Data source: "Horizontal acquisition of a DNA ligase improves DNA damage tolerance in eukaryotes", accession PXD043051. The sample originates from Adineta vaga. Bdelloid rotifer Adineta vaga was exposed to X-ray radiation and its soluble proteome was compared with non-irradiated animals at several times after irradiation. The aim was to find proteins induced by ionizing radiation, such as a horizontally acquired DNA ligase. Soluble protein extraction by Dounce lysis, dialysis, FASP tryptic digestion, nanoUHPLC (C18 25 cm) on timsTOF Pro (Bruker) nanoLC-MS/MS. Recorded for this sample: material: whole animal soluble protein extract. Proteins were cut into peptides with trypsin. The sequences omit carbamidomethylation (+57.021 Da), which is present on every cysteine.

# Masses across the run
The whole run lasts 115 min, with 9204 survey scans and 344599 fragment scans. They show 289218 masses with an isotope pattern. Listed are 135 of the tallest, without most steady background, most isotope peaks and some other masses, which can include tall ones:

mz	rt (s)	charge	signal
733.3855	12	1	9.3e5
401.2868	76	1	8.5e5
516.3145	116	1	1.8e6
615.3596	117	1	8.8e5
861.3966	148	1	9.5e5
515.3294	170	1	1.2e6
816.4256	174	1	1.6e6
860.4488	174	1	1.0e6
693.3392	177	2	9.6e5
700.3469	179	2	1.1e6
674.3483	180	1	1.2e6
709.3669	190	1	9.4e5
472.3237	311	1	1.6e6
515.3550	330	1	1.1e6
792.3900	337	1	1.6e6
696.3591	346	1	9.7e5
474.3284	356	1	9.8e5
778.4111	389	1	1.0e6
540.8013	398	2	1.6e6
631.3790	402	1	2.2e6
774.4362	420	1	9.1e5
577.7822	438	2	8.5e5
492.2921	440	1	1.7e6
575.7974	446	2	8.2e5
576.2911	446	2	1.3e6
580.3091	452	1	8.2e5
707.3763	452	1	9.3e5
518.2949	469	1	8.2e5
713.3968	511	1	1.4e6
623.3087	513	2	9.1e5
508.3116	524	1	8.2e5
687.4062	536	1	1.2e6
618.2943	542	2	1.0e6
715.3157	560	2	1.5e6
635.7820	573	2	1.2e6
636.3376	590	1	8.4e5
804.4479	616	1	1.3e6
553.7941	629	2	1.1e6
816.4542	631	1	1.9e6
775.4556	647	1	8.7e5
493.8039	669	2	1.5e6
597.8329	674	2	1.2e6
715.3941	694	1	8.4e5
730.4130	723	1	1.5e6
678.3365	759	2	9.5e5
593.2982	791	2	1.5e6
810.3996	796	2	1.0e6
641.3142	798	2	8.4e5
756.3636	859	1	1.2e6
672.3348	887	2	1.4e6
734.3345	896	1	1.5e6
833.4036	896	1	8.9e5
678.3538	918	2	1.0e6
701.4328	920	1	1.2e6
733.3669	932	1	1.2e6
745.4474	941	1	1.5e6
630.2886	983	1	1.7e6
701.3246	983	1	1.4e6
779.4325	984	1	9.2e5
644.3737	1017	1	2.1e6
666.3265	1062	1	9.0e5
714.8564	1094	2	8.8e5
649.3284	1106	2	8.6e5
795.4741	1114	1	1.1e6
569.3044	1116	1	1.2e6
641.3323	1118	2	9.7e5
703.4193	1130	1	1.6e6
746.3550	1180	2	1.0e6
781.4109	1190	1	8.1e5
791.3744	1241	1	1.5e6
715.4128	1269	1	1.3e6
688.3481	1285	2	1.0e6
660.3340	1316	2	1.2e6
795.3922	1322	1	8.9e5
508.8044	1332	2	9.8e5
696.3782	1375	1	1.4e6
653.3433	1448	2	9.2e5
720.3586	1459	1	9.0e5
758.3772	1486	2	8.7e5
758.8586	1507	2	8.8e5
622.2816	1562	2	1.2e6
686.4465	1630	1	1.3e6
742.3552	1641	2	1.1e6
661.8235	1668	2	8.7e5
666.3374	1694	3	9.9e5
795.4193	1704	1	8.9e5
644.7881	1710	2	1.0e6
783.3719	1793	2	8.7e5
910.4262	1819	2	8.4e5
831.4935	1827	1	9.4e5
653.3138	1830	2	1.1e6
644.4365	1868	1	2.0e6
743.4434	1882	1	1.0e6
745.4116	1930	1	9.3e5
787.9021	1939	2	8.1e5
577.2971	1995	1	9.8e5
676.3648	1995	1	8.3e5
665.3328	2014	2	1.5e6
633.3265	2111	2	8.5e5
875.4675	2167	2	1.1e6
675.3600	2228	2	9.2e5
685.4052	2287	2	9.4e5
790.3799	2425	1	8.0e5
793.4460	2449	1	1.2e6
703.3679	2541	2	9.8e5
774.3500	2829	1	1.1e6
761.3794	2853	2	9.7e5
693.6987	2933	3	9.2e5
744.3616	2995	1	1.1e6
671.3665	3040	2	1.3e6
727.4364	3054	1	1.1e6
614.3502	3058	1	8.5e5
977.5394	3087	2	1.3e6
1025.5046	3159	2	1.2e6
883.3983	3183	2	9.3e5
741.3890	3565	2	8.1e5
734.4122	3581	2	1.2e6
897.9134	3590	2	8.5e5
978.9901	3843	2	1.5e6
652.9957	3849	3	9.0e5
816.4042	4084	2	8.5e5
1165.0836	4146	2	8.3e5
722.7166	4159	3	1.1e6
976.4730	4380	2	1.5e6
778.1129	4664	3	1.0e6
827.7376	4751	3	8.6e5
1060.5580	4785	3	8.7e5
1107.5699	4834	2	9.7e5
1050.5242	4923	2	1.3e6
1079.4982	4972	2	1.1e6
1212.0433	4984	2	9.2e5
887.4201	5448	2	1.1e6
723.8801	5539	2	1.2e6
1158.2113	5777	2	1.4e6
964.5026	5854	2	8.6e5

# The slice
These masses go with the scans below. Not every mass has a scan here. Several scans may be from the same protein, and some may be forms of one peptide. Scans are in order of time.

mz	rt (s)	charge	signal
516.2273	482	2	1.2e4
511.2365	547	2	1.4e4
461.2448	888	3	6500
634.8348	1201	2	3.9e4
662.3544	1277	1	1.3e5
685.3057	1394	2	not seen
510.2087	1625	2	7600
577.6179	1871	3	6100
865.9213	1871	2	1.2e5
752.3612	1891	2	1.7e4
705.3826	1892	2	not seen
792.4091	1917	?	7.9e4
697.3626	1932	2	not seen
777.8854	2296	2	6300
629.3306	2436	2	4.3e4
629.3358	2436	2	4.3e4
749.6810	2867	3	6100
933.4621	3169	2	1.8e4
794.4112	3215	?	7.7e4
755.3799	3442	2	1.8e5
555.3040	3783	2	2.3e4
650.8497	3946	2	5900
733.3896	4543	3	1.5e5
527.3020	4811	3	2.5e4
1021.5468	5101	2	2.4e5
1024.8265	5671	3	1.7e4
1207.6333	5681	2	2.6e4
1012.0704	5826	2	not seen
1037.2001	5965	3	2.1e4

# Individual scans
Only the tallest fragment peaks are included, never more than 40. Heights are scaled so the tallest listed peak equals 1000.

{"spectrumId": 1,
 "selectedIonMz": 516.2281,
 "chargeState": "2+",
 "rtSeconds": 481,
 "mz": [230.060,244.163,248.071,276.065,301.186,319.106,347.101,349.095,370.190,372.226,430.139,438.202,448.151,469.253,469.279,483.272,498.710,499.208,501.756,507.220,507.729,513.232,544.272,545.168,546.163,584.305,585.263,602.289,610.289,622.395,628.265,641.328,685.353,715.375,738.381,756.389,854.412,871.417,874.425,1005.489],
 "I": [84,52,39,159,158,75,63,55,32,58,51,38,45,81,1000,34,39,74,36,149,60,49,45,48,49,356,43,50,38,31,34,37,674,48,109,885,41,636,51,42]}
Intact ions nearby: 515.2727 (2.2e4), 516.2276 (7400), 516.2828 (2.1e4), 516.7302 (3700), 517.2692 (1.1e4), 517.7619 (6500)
Matched peaks: y2 +PK (244.163), y3 +G (301.186), y4 +A (372.226), y5 +P (469.279), y6 +D (584.305), y7 +T (685.353), y8 +A (756.389), y9 +D (871.417), b2 +CD (276.065), b3 +A (347.101), b4 +T (448.151), y8-H2O (738.381), y8-NH3++ (370.190), b4-H2O (430.139), b5-H2O (545.168), a2 (248.071), a3 (319.106), precursor-H2O++ (507.220)
Leading candidate: CDATDPAGPK (99%)

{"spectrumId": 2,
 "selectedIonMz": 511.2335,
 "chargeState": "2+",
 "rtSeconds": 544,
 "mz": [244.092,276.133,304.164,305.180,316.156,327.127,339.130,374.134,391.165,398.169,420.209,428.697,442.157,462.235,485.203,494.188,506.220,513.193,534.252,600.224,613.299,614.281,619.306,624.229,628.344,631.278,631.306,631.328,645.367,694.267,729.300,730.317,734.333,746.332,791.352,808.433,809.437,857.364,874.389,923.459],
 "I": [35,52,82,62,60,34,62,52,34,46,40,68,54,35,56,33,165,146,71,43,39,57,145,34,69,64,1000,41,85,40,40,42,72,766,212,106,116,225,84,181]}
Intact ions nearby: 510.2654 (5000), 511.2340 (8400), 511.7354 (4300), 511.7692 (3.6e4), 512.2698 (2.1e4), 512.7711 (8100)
Matched peaks: y3 +ASK (305.180), y4 +D (420.209), y5 +N (534.252), y6 +P (631.306), y6++ (316.156), y7 +D (746.332), y8 +Q (874.389), b2 +FQ (276.133), b3 +D (391.165), y6-H2O (613.299), y6-NH3 (614.281), y7-NH3 (729.300), y8-NH3 (857.364), y8-H2O++ (428.697), b3-NH3 (374.134), internal QD (244.092), internal DPN (327.127), internal PNDA (398.169), internal DPND (442.157), internal PNDAS (485.203)
Leading candidate: FQDPNDASK (99%)

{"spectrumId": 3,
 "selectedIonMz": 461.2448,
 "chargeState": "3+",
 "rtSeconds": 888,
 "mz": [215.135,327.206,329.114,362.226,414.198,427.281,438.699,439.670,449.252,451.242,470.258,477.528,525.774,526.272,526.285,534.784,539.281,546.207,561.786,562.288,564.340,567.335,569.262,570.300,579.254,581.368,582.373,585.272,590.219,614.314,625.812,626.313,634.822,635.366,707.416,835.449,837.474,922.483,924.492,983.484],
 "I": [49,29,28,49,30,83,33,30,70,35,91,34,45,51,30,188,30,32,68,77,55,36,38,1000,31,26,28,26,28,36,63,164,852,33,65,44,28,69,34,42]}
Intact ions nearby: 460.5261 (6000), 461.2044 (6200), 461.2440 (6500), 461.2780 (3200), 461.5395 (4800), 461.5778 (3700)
Matched peaks: no ion series assigned
Leading candidate: unassigned

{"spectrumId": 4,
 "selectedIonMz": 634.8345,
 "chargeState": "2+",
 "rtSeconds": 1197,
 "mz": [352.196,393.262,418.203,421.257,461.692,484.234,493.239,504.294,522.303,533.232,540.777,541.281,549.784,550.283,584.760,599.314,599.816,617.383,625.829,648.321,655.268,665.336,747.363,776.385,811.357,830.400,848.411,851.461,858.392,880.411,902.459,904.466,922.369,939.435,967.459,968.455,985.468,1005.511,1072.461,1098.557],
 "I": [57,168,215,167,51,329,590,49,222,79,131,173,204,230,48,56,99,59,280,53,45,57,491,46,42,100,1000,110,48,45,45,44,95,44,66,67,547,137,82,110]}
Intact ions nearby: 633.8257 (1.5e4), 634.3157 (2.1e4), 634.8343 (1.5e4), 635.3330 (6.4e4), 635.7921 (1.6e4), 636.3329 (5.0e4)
Matched peaks: y3 +QDR (418.203), y4 +D (533.232), y6 +LT (747.363), y7 +T (848.411), y8 +H (985.468), y8++ (493.239), y9 +I (1098.557), y9++ (549.784), y10++ +V (599.314), b4 (421.257), b5 +T (522.303), b8 +LTD (851.461), y7-H2O (830.400), y8-H2O (967.459), y8-H2O++ (484.234), y9-H2O++ (540.777), b5-H2O (504.294), b6-H2O (617.383), a4 (393.262), precursor-H2O++ (625.829), internal IHT (352.196), y9-H2O++ isotope (541.281), y9++ isotope (550.283), y8-H2O isotope (968.455)
Leading candidate: AVIHTLTDQDR (99%)

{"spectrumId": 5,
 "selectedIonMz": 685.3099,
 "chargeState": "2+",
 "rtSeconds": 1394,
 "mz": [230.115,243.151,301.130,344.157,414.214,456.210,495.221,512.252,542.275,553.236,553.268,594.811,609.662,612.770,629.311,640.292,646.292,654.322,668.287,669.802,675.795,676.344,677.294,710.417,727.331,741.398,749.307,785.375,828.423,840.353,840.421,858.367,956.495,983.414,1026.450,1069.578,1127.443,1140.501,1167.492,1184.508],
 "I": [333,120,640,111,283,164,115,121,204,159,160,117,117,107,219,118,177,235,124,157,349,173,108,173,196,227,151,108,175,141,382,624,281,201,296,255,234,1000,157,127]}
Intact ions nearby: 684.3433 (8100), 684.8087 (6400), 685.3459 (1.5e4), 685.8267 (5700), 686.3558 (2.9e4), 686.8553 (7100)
Matched peaks: y2 +PN (230.115), y3 +N (344.157), y5 +PA (512.252), b4 (456.210), b5 +P (553.268), b6 +S (640.292), b7 +S (727.331), b8 +M (858.367), b10 +PA (1026.450), b11 +N (1140.501), y5-NH3 (495.221), b8-H2O (840.353)
Leading candidate: KDPDPSSMPANPN (99%)

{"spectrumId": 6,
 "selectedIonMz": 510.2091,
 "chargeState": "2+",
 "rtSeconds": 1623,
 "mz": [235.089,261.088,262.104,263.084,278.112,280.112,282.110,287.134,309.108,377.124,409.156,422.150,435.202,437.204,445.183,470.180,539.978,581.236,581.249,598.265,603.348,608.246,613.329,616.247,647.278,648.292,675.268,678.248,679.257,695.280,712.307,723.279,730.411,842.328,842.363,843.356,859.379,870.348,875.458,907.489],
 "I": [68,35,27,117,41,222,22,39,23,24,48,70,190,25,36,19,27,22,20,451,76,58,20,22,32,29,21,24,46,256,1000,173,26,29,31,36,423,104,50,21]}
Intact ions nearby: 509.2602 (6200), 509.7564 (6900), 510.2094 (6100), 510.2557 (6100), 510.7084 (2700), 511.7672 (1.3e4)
Matched peaks: y3 +MER (435.202), y4 +Y (598.265), y5 +N (712.307), y6 +F (859.379), b3 +CFN (422.150), y2-NH3 (287.134), y4-NH3 (581.236), y5-NH3 (695.280), a2 (280.112), internal ME (261.088), internal NY (278.112), internal NYM (409.156)
Leading candidate: CFNYMER (99%)

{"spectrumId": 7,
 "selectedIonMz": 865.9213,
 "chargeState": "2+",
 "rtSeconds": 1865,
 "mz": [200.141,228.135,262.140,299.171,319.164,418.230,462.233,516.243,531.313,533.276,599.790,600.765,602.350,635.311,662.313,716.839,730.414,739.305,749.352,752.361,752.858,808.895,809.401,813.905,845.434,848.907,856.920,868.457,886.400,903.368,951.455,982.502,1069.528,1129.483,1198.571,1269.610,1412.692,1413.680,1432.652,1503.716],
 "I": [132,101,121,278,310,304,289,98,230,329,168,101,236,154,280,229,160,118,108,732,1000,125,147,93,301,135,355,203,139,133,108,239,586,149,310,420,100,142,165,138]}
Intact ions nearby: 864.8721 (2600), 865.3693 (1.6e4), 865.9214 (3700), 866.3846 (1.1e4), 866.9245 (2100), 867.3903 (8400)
Matched peaks: y2 +DK (262.140), y3 +G (319.164), y4 +V (418.230), y5 +L (531.313), y6 +A (602.350), y7 +Q (730.414), y8 +D (845.434), y9 +H (982.502), y10 +S (1069.528), y11 +E (1198.571), y11++ (599.790), y12 +A (1269.610), y12++ (635.311), y13 +Y (1432.652), y13++ (716.839), y14 +A (1503.716), y14++ (752.361), y15++ +I (808.895), b2 +NI (228.135), b3 +A (299.171), b4 +Y (462.233), b5 +A (533.276), b6 +E (662.313), b7 +S (749.352), b8 +H (886.400), b10 +DQ (1129.483), b11++ +A (600.765), b13 +LV (1412.692), b5-NH3 (516.243), a2 (200.141), precursor-H2O++ (856.920), y14++ isotope (752.858), y15++ isotope (809.401)
Leading candidate: NIAYAESHDQALVGDK (99%)

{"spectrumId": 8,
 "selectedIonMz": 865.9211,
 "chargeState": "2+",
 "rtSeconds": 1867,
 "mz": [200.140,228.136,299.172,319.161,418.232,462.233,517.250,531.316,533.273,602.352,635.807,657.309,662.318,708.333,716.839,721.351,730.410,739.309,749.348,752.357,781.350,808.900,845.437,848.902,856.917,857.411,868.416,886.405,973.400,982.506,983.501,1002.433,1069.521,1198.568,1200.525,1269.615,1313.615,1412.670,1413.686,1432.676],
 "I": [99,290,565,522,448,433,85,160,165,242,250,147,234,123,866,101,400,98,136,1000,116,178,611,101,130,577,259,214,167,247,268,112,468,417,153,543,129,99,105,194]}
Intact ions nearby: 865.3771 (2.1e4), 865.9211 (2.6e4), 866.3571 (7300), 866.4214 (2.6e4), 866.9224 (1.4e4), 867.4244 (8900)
The same precursor as scan 7 and at about the same time. Recurring here: scan 7's y9, y10, y11, y12, y13, y13++, y14++ and y15++.
Matched peaks: y3 +GDK (319.161), y4 +V (418.232), y5 +L (531.316), y6 +A (602.352), y7 +Q (730.410), y8 +D (845.437), y9 +H (982.506), y10 +S (1069.521), y11 +E (1198.568), y12 +A (1269.615), y13 +Y (1432.676), y13++ (716.839), y14++ +A (752.357), y15++ +I (808.900), b2 +NI (228.136), b3 +A (299.172), b4 +Y (462.233), b5 +A (533.273), b6 +E (662.318), b7 +S (749.348), b8 +H (886.405), b11 +DQA (1200.525), b12 +L (1313.615), b12++ (657.309), b13 +V (1412.670), y13-NH3++ (708.333), a2 (200.140), a7 (721.351), precursor-H2O++ (856.917), precursor-NH3++ (857.411)
Leading candidate: NIAYAESHDQALVGDK (99%)

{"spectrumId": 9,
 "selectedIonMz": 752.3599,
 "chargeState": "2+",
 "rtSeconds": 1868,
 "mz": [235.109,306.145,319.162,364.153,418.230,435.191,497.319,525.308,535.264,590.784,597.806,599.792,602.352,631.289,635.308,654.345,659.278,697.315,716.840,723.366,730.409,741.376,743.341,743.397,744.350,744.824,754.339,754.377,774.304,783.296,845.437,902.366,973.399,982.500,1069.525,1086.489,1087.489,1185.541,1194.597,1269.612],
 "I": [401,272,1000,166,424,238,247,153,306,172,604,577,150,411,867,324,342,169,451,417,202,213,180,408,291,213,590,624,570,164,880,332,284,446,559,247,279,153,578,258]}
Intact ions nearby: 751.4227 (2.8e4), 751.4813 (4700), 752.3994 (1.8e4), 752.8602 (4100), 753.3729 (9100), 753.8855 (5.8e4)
Relative to scan 8, this peptide measures about 227.12 Da lighter. The peaks in common include scan 8's y4, y6, y7, y8, y9, y10, y12 and y13++. Shifted by that mass: that scan's b4 to 235.109 (b2 here), b5 to 306.145 (b3 here), b6 to 435.191 (b4 here), b8 to 659.278 (b6 here), b11 to 973.399 (b9 here).
Matched peaks: y3 +GDK (319.162), y4 +V (418.230), y6 +AL (602.352), y7 +Q (730.409), y8 +D (845.437), y9 +H (982.500), y10 +S (1069.525), y10++ (535.264), y11++ +E (599.792), y12 +A (1269.612), y12++ (635.308), y13++ +Y (716.840), b2 +AY (235.109), b3 +A (306.145), b4 +E (435.191), b6 +SH (659.278), b7 +D (774.304), b8 +Q (902.366), b9 +A (973.399), b10 +L (1086.489), b11 +V (1185.541), y11-H2O++ (590.784), precursor-H2O++ (743.341), internal YAE (364.153), b10 isotope (1087.489)
Leading candidate: AYAESHDQALVGDK (99%)

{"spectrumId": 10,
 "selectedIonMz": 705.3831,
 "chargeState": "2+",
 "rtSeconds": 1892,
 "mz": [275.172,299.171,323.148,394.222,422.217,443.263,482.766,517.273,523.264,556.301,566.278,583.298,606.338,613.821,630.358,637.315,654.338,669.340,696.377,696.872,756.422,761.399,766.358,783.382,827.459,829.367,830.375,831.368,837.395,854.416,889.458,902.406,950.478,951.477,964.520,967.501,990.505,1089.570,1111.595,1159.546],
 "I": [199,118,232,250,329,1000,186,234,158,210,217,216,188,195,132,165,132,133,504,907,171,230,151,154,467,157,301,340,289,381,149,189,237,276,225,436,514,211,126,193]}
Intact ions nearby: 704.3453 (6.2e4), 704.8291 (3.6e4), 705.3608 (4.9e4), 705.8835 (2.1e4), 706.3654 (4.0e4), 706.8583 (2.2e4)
Matched peaks: y4 (517.273), y5 +H (654.338), y6 +E (783.382), y7 +A (854.416), y8 +L (967.501), b4 (443.263), b7 +LAE (756.422), y5-NH3 (637.315), y6-NH3 (766.358), y7-NH3 (837.395), y8-NH3 (950.478), precursor-H2O++ (696.377), precursor-NH3++ (696.872), y8-NH3 isotope (951.477)
Leading candidate: VKQSLAEHQQNK (65%) or anything else (35%)

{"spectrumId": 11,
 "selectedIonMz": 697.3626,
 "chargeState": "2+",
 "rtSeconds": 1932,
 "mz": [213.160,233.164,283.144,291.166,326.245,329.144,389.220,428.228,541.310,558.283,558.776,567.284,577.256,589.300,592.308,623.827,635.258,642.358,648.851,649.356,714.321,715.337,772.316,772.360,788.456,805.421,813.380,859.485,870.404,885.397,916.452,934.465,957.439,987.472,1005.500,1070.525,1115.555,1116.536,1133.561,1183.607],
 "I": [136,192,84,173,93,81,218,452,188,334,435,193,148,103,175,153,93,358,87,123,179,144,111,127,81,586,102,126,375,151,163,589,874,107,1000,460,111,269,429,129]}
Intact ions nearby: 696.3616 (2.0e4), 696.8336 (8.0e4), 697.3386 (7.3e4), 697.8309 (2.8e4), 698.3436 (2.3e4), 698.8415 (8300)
Matched peaks: y3 +GSK (291.166), y4 +H (428.228), y5 +L (541.310), y6 +T (642.358), y7 +Y (805.421), y8 +E (934.465), y9 +A (1005.500), y10 +Q (1133.561), y10++ (567.284), y11++ +L (623.827), b3 +FLQ (389.220), b5 +AE (589.300), y8-H2O (916.452), y10-H2O (1115.555), y10-NH3 (1116.536), y10-H2O++ (558.283), y10-NH3++ (558.776), a2 (233.164), internal QAE (329.144)
Leading candidate: FLQAEYTLHGSK (99%)

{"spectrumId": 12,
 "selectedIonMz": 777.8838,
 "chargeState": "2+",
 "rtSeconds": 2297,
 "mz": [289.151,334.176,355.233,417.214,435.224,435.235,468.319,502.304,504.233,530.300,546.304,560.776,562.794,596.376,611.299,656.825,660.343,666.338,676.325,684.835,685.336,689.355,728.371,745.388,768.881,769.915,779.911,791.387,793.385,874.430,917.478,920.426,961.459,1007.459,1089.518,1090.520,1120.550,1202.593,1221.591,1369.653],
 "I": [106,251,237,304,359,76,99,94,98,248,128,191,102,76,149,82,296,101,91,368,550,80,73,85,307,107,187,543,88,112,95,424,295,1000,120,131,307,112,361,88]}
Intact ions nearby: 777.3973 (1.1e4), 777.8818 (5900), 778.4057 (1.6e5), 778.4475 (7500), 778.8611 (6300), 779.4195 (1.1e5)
Matched peaks: y5 (546.304), y6 +N (660.343), y7 +M (791.387), y8 +E (920.426), y9 +S (1007.459), y9++ (504.233), y10 +L (1120.550), y10++ (560.776), y11 +T (1221.591), y11++ (611.299), y12++ +F (684.835), b3 +SVF (334.176), b4 +T (435.224), y12-NH3++ (676.325), b4-H2O (417.214), b5-H2O (530.300), precursor-H2O++ (768.881), y12++ isotope (685.336)
Leading candidate: SVFTLSEMNEGGKR (99%)

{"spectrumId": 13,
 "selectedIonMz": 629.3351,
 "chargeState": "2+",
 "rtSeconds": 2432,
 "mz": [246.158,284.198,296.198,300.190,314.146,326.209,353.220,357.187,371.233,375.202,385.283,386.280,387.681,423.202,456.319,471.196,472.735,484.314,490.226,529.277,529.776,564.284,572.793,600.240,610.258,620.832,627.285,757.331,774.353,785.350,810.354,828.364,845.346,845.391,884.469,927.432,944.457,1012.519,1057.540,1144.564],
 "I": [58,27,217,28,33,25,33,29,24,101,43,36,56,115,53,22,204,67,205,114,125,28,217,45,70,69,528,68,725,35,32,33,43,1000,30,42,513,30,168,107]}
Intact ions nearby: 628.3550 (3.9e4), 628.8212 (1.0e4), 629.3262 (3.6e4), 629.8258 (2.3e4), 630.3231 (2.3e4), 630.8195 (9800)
Matched peaks: y2 +AR (246.158), y3 +E (375.202), y4 +D (490.226), y5 +H (627.285), y5++ (314.146), y6 +F (774.353), y6++ (387.681), y7 +A (845.391), y7++ (423.202), y8 +V (944.457), y8++ (472.735), y9 +L (1057.540), y9++ (529.277), y10 +S (1144.564), y10++ (572.793), b5 (484.314), b9 (1012.519), y3-H2O (357.187), y5-NH3 (610.258), y6-NH3 (757.331), y7-NH3 (828.364), y8-NH3 (927.432), y10-NH3++ (564.284), b3-H2O (296.198), a5 (456.319), internal LVA (284.198), internal SLV (300.190), internal SLVA (371.233), internal AFHD (471.196), y9++ isotope (529.776)
Leading candidate: LSLVAFHDEAR (99%)

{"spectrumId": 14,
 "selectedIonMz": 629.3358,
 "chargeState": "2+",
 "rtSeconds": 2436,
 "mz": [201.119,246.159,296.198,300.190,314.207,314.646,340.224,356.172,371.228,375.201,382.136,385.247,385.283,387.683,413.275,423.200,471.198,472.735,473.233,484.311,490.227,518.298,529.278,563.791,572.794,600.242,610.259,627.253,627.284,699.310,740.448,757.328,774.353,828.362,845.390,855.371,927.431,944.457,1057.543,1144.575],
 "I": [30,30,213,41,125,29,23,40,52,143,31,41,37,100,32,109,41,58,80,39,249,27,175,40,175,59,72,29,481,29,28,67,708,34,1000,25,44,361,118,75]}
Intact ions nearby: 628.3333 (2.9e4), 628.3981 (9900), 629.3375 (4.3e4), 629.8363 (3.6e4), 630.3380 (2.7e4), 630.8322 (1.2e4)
The same precursor as scan 13 and at about the same time. The peaks in common include that scan's y7, y7++, y8, y8++, y9, y9++, y10 and y10++.
Matched peaks: y2 +AR (246.159), y3 +E (375.201), y4 +D (490.227), y5 +H (627.284), y6 +F (774.353), y6++ (387.683), y7 +A (845.390), y7++ (423.200), y8 +V (944.457), y8++ (472.735), y9 +L (1057.543), y9++ (529.278), y10 +S (1144.575), y10++ (572.794), b3 +LSL (314.207), b4 +V (413.275), b5 +A (484.311), y5-NH3 (610.259), y6-NH3 (757.328), y7-NH3 (828.362), y8-NH3 (927.431), y10-H2O++ (563.791), b3-H2O (296.198), a4 (385.283), internal SLV (300.190), internal AFH (356.172), internal SLVA (371.228), internal HDE (382.136), internal AFHD (471.198)
Leading candidate: LSLVAFHDEAR (99%)

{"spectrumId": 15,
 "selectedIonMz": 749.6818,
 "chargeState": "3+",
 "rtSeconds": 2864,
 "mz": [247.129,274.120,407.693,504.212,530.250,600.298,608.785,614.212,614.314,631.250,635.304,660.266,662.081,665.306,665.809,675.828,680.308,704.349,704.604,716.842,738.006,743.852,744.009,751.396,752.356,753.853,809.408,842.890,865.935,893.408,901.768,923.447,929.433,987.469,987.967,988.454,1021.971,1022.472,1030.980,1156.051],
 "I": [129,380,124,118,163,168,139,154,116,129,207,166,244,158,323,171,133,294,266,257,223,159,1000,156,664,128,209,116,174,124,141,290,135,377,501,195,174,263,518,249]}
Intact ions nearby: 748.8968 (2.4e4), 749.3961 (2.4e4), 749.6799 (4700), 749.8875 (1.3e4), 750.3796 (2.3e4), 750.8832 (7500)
Relative to scan 7, this peptide measures about 516.20 Da heavier. Shared peaks include that scan's y12++, y13++ and y14++.
Matched peaks: y12++ (635.304), y13++ +Y (716.842), y14++ +A (752.356), y16++ +NI (865.935), y18++ +EN (987.469), y19++ +S (1030.980), b2 +WS (274.120), b5 +ENN (631.250), y14-NH3++ (743.852), y19-H2O++ (1021.971), y19-NH3++ (1022.472), precursor-NH3+++ (744.009), y18++ isotope (987.967)
Leading candidate: WSENNIAYAESHDQALVGDK (90%)

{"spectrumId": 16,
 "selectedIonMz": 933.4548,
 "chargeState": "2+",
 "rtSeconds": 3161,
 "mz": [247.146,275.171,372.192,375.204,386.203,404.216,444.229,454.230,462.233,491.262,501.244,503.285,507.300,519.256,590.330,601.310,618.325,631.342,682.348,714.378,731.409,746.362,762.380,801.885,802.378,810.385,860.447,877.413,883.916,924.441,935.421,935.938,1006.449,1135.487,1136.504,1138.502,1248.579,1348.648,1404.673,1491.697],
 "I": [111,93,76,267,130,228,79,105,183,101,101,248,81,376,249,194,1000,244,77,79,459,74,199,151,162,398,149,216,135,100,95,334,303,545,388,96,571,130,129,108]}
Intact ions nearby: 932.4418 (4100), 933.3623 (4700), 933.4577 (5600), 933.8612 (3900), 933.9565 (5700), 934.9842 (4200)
Matched peaks: no ion series assigned
Leading candidate: unassigned

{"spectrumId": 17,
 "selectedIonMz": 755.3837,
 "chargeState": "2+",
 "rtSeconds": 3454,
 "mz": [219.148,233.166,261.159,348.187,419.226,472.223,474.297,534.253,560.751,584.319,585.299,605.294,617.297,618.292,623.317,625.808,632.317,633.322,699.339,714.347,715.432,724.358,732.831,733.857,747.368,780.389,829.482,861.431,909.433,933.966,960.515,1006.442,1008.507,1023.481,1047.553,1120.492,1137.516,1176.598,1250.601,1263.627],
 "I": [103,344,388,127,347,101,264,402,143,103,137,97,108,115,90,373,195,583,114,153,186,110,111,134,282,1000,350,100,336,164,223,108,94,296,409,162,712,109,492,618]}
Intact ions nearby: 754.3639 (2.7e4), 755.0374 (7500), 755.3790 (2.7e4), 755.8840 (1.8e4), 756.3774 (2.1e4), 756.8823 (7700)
Matched peaks: y4 (474.297), y6 +QL (715.432), y7 +N (829.482), b2 +FI (261.159), b3 +S (348.187), b5 +EG (534.253), a2 (233.166)
Leading candidate: FISEGM(+15.99)NQLDIVK (99%)

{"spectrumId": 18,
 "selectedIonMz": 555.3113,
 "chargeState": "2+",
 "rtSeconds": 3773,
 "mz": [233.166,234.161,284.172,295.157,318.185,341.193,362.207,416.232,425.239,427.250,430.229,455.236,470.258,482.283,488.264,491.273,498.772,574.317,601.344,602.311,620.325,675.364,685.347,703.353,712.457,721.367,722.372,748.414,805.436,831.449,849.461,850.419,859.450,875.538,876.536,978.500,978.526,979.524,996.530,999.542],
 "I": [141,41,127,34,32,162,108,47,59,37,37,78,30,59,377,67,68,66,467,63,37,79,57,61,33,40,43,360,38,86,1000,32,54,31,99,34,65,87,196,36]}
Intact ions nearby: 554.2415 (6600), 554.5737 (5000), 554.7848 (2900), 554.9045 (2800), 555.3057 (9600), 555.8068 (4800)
Matched peaks: y2 +HK (284.172), y3 +G (341.193), y4 +F (488.264), y5 +I (601.344), y6 +F (748.414), y7 +T (849.461), y7++ (425.239), y8 +F (996.530), y8++ (498.772), b3 +LFT (362.207), y7-H2O (831.449), y7-H2O++ (416.232), y8-H2O (978.526), a2 (233.166), internal IFGH (455.236)
Leading candidate: LFTFIFGHK (50%) or LFTFLFGHK (50%)
Leucine and isoleucine cannot be told apart here.

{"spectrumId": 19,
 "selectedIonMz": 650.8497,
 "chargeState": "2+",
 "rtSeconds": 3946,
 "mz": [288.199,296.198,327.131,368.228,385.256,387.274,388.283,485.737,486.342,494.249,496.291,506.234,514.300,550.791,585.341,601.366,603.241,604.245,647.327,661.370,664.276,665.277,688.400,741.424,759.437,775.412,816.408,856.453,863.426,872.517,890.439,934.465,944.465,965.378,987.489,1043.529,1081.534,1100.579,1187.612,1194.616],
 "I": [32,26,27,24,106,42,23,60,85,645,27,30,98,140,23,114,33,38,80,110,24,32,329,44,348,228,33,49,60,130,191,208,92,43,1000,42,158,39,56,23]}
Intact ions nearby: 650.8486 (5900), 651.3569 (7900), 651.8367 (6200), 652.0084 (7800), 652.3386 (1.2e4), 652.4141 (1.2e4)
Matched peaks: no ion series assigned
Leading candidate: unassigned

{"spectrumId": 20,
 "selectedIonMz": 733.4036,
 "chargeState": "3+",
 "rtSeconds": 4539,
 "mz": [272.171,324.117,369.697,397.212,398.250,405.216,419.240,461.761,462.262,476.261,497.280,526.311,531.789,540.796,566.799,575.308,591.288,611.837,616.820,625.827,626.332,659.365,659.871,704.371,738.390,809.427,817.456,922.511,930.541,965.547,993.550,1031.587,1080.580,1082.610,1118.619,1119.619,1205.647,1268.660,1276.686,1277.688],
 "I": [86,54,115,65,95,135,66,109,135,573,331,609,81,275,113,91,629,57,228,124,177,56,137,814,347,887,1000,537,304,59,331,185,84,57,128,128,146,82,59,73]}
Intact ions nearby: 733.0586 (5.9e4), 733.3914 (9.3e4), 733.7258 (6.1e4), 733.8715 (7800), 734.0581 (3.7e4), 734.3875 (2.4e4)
Matched peaks: y2 +PR (272.171), y3 +F (419.240), y4 +G (476.261), y5 +D (591.288), y6 +L (704.371), y7 +L (817.456), y8 +I (930.541), y9 +T (1031.587), y10 +S (1118.619), y11 +S (1205.647), y12 +A (1276.686), b3 +RLQ (398.250), b4 +Q (526.311), b6 +PD (738.390), b6++ (369.697), b7 +A (809.427), b7++ (405.216), b8 +L (922.511), b8++ (461.761), b9 +A (993.550), b9++ (497.280), b10 +S (1080.580), b10++ (540.796), b12 +ST (1268.660), b10-H2O++ (531.789), b11-H2O++ (575.308), b12-H2O++ (625.827), a9 (965.547), b12-H2O++ isotope (626.332), y10 isotope (1119.619), y12 isotope (1277.688)
Leading candidate: RLQQPDALASSTILLDGFPR (99%)

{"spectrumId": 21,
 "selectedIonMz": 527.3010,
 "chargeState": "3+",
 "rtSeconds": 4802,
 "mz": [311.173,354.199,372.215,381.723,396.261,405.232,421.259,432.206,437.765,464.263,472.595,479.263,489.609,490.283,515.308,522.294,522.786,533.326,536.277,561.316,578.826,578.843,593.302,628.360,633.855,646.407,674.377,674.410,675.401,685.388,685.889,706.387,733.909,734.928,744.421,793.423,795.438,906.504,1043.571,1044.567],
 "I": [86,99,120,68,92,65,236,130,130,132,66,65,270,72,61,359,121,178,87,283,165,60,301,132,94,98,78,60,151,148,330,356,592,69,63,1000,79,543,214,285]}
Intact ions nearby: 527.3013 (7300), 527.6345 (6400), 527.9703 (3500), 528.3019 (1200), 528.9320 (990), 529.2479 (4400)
Matched peaks: y3 +FVR (421.259), y4 +D (536.277), y5 +G (593.302), y6 +L (706.387), y7 +S (793.423), y8 +I (906.504), y9 +H (1043.571), y9++ (522.294), y10++ +L (578.826), y11++ +V (628.360), y12++ +N (685.388), y13++ +P (733.909), y13+++ (489.609), b6 (674.410), b8++ +IS (437.765), a6 (646.407), internal PNV (311.173), internal NVLH (464.263), internal PNVLH (561.316)
Leading candidate: LPNVLHISLGDFVR (99%)

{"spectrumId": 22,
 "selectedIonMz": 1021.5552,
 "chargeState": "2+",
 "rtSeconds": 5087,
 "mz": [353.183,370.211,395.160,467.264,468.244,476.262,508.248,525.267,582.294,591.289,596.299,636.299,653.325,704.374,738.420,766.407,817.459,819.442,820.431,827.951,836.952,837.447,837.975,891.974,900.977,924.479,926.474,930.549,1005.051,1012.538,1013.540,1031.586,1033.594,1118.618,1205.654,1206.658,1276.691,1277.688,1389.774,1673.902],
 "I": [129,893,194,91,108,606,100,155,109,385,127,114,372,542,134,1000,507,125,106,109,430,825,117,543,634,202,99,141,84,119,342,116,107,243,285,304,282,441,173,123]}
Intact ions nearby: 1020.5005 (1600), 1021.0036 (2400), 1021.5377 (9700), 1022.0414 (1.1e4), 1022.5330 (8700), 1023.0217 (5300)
Compared with scan 20, this peptide measures about 156.09 Da lighter. Shared peaks include scan 20's y5, y6, y7, y8, y9, y10, y11 and y12. Shifted by that mass: that scan's b4 to 370.211 (b3 here), b6 to 582.294 (b5 here), b7 to 653.325 (b6 here), b8 to 766.407 (b7 here), b9 to 837.447 (b8 here).
Matched peaks: y4 (476.262), y5 +D (591.289), y6 +L (704.374), y7 +L (817.459), y8 +I (930.549), y9 +T (1031.586), y10 +S (1118.618), y11 +S (1205.654), y12 +A (1276.691), y13 +L (1389.774), y16++ +PDA (836.952), y17++ +Q (900.977), b3 +LQQ (370.211), b4 +P (467.264), b5 +D (582.294), b6 +A (653.325), b7 +L (766.407), b8 +A (837.447), b9 +S (924.479), y16-H2O++ (827.951), y17-H2O++ (891.974), b3-NH3 (353.183), b6-NH3 (636.299), b8-H2O (819.442), b8-NH3 (820.431), a7 (738.420), precursor-H2O++ (1012.538), internal PDALA (468.244), y11 isotope (1206.658), y12 isotope (1277.688)
Leading candidate: LQQPDALASSTILLDGFPR (99%)

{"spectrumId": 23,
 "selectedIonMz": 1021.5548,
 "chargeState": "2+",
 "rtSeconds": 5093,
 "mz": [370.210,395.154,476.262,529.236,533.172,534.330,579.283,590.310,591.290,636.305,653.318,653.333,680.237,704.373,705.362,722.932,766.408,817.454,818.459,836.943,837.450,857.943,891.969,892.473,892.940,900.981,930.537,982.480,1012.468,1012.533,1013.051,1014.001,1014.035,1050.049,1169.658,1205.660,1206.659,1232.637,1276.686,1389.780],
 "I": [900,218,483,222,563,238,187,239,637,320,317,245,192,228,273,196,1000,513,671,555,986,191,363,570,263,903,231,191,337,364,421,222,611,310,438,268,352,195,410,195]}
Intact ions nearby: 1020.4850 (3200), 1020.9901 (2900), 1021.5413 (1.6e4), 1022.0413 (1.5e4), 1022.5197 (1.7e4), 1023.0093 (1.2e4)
Same precursor as scan 22 and at about the same time. Recurring here: scan 22's y6, y7, y8, y11, y12, y13, y16++ and y17++.
Matched peaks: y4 (476.262), y5 +D (591.290), y6 +L (704.373), y7 +L (817.454), y8 +I (930.537), y11 +SST (1205.660), y12 +A (1276.686), y13 +L (1389.780), y16++ +PDA (836.943), y17++ +Q (900.981), b3 +LQQ (370.210), b6 +PDA (653.333), b7 +L (766.408), b8 +A (837.450), y17-H2O++ (891.969), y17-NH3++ (892.473), b6-NH3 (636.305), precursor-H2O++ (1012.533), precursor-NH3++ (1013.051), y11 isotope (1206.659)
Leading candidate: LQQPDALASSTILLDGFPR (99%)

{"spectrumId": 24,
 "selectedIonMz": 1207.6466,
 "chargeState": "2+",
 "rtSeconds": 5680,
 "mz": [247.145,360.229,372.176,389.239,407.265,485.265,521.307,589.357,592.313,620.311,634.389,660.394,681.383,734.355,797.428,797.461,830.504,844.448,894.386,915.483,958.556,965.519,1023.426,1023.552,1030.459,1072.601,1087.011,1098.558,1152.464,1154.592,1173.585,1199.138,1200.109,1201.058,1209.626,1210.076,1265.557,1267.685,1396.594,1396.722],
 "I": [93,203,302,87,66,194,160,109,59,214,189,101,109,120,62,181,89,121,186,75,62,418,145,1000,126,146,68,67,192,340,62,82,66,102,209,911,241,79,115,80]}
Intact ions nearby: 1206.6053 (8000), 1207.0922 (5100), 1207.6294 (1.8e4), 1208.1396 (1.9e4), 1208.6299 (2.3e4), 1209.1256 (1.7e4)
Matched peaks: y3 +VE(+14.02)K (389.239), y5 +SL (589.357), y6 +A (660.394), y8 +GL (830.504), y9 +Q (958.556), y10 +N (1072.601), y18++ (965.519), b3 +LEE (372.176), b4 +I (485.265), b6 +PV (681.383), b7 +Y (844.448), b8 +A (915.483), precursor-NH3++ (1199.138)
Leading candidate: LEEIPVYAQEAVNQGLASLVE(+14.02)K (85%) or anything else (15%)

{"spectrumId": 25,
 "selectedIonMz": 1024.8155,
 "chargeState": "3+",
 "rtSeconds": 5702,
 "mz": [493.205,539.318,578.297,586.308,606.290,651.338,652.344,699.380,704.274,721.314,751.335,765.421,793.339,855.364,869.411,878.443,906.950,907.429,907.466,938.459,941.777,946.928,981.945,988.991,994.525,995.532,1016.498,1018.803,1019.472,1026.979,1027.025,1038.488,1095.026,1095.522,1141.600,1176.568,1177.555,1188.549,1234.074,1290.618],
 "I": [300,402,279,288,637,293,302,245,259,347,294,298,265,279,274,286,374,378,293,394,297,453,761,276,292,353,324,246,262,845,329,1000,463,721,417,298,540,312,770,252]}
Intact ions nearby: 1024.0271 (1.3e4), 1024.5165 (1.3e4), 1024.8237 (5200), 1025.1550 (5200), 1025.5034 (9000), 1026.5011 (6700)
Matched peaks: y7 (855.364), y16++ (981.945), y17++ +L (1038.488), y18++ +I (1095.026), y19++ +Y (1176.568), y20++ +D (1234.074), y21++ +I (1290.618), b4 (493.205), b5 +I (606.290), b6 +D (721.314), y10-H2O (1188.549), a5 (578.297), precursor-H2O+++ (1018.803), y18++ isotope (1095.522)
Leading candidate: YSQNIDYILAYIDYMTHLNEDHNAR (90%)

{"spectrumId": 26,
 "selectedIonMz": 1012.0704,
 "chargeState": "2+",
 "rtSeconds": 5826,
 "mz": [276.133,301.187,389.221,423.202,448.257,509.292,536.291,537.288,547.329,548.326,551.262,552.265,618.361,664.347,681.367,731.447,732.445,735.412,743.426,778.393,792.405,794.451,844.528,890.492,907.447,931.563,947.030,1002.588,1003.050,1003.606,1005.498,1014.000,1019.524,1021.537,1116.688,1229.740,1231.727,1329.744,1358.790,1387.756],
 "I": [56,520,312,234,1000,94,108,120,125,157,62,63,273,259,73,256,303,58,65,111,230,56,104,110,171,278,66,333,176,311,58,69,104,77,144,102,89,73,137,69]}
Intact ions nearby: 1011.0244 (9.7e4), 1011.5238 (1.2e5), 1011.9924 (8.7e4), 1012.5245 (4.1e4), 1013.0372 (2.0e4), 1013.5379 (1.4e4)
Matched peaks: y3 +PGK (301.187), y4 +F (448.257), y5 +V (547.329), y6 +A (618.361), y7 +L (731.447), y8 +I (844.528), y9 +S (931.563), y10 +A (1002.588), y12 +NL (1229.740), y14++ +QQ (743.426), y16++ +FF (890.492), b3 +LQF (389.221), b4 +F (536.291), b5 +Q (664.347), b6 +Q (792.405), b8 +NL (1019.524), internal QF (276.133), internal QFF (423.202), internal QFFQ (551.262), internal QFFQ isotope (552.265), y7 isotope (732.445)
Leading candidate: LQFFQQNLASILAVFPGK picked at isotope +2 (99%)

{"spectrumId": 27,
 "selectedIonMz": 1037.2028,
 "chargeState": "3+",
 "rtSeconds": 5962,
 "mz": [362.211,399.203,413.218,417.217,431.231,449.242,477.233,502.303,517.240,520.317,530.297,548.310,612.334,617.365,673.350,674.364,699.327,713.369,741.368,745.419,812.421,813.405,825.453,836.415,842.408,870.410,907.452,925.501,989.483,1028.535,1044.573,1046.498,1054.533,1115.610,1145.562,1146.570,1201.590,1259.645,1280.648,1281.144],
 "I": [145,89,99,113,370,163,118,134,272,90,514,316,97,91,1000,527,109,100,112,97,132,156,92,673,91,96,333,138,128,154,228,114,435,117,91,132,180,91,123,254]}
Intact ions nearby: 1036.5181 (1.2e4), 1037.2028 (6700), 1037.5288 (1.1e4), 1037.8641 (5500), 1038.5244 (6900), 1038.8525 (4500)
Matched peaks: y5 (617.365), y7 +AG (745.419), y10 +GLE (1044.573), y11 +A (1115.610), y19++ (1028.535), b6 (612.334), b7 +E (741.368), b8 +A (812.421), b9 +L (925.501), b10 +E (1054.533), y17-NH3++ (907.452)
Leading candidate: QAIDALEALEPQNSTNIWAGLEAGLESLR (90%)

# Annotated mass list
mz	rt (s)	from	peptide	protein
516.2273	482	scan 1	CDATDPAGPK	Uncharacterized protein (A0A819GVE7)
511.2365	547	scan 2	FQDPNDASK	a variant or close relative of Uncharacterized protein (A0A819GVE7)
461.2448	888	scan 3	no label	-
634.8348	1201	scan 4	AVIHTLTDQDR	Uncharacterized protein (A0A819GVE7)
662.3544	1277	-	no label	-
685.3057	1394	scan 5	KDPDPSSMPANPN	Uncharacterized protein (A0A819GVE7)
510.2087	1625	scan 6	CFNYMER	1,4-alpha-glucan branching enzyme (A0A816C450)
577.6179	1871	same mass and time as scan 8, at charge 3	NIAYAESHDQALVGDK	1,4-alpha-glucan branching enzyme (A0A816C450)
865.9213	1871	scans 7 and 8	NIAYAESHDQALVGDK	1,4-alpha-glucan branching enzyme (A0A816C450)
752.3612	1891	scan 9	AYAESHDQALVGDK	1,4-alpha-glucan branching enzyme (A0A816C450)
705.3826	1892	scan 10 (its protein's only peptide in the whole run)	VKQSLAEHQQNK (uncertain)	Uncharacterized protein (A0A819PVK4), if the peptide is right (rests on one peptide)
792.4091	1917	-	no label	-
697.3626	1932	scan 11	FLQAEYTLHGSK	Prohormone-4 (A0A814ATJ3)
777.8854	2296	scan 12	SVFTLSEMNEGGKR	Uncharacterized protein (A0A819GVE7)
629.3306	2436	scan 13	LSLVAFHDEAR	Uncharacterized protein (A0A819GVE7)
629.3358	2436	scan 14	LSLVAFHDEAR	Uncharacterized protein (A0A819GVE7)
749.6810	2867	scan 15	WSENNIAYAESHDQALVGDK	1,4-alpha-glucan branching enzyme (A0A816C450)
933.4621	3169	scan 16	no label	-
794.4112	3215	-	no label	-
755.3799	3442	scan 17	FISEGM(+15.99)NQLDIVK	Uncharacterized protein (A0A819GVE7)
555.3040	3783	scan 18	LFTFIFGHK (I or L uncertain)	Prohormone-4 (A0A814ATJ3)
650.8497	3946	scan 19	no label	-
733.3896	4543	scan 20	RLQQPDALASSTILLDGFPR	a variant or close relative of Uncharacterized protein (A0A819GVE7)
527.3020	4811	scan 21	LPNVLHISLGDFVR	Uncharacterized protein (A0A819GVE7)
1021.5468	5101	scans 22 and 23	LQQPDALASSTILLDGFPR	a variant or close relative of Uncharacterized protein (A0A819GVE7)
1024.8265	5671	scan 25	YSQNIDYILAYIDYMTHLNEDHNAR	Suppressor of forked domain-containing protein (A0A813Y949)
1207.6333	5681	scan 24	LEEIPVYAQEAVNQGLASLVE(+14.02)K	Prohormone-4 (A0A814ATJ3)
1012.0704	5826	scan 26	LQFFQQNLASILAVFPGK picked at isotope +2	Uncharacterized protein (A0A819GVE7)
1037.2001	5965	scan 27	QAIDALEALEPQNSTNIWAGLEAGLESLR	Uncharacterized protein (A0A819GVE7)

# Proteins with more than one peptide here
- Scans 1, 2, 4, 5, 12, 13, 14, 17, 20, 21, 22, 23, 26 and 27: 12 peptides of Uncharacterized protein (OXD698_LOCUS23251, A0A819GVE7, Adineta steineri) or of its close relatives.
- Scans 6, 7, 8, 9 and 15: 4 peptides of 1,4-alpha-glucan branching enzyme (XAT740_LOCUS49845, A0A816C450, Adineta ricciae). These scans cover residues 1058-1064 and 1201-1220 of its 1432 residues.
- Scans 11, 18 and 24: 3 peptides of Prohormone-4 (EDS130_LOCUS10691, A0A814ATJ3, Adineta ricciae). These scans cover residues 161-181 and 236-257 of its 266 residues.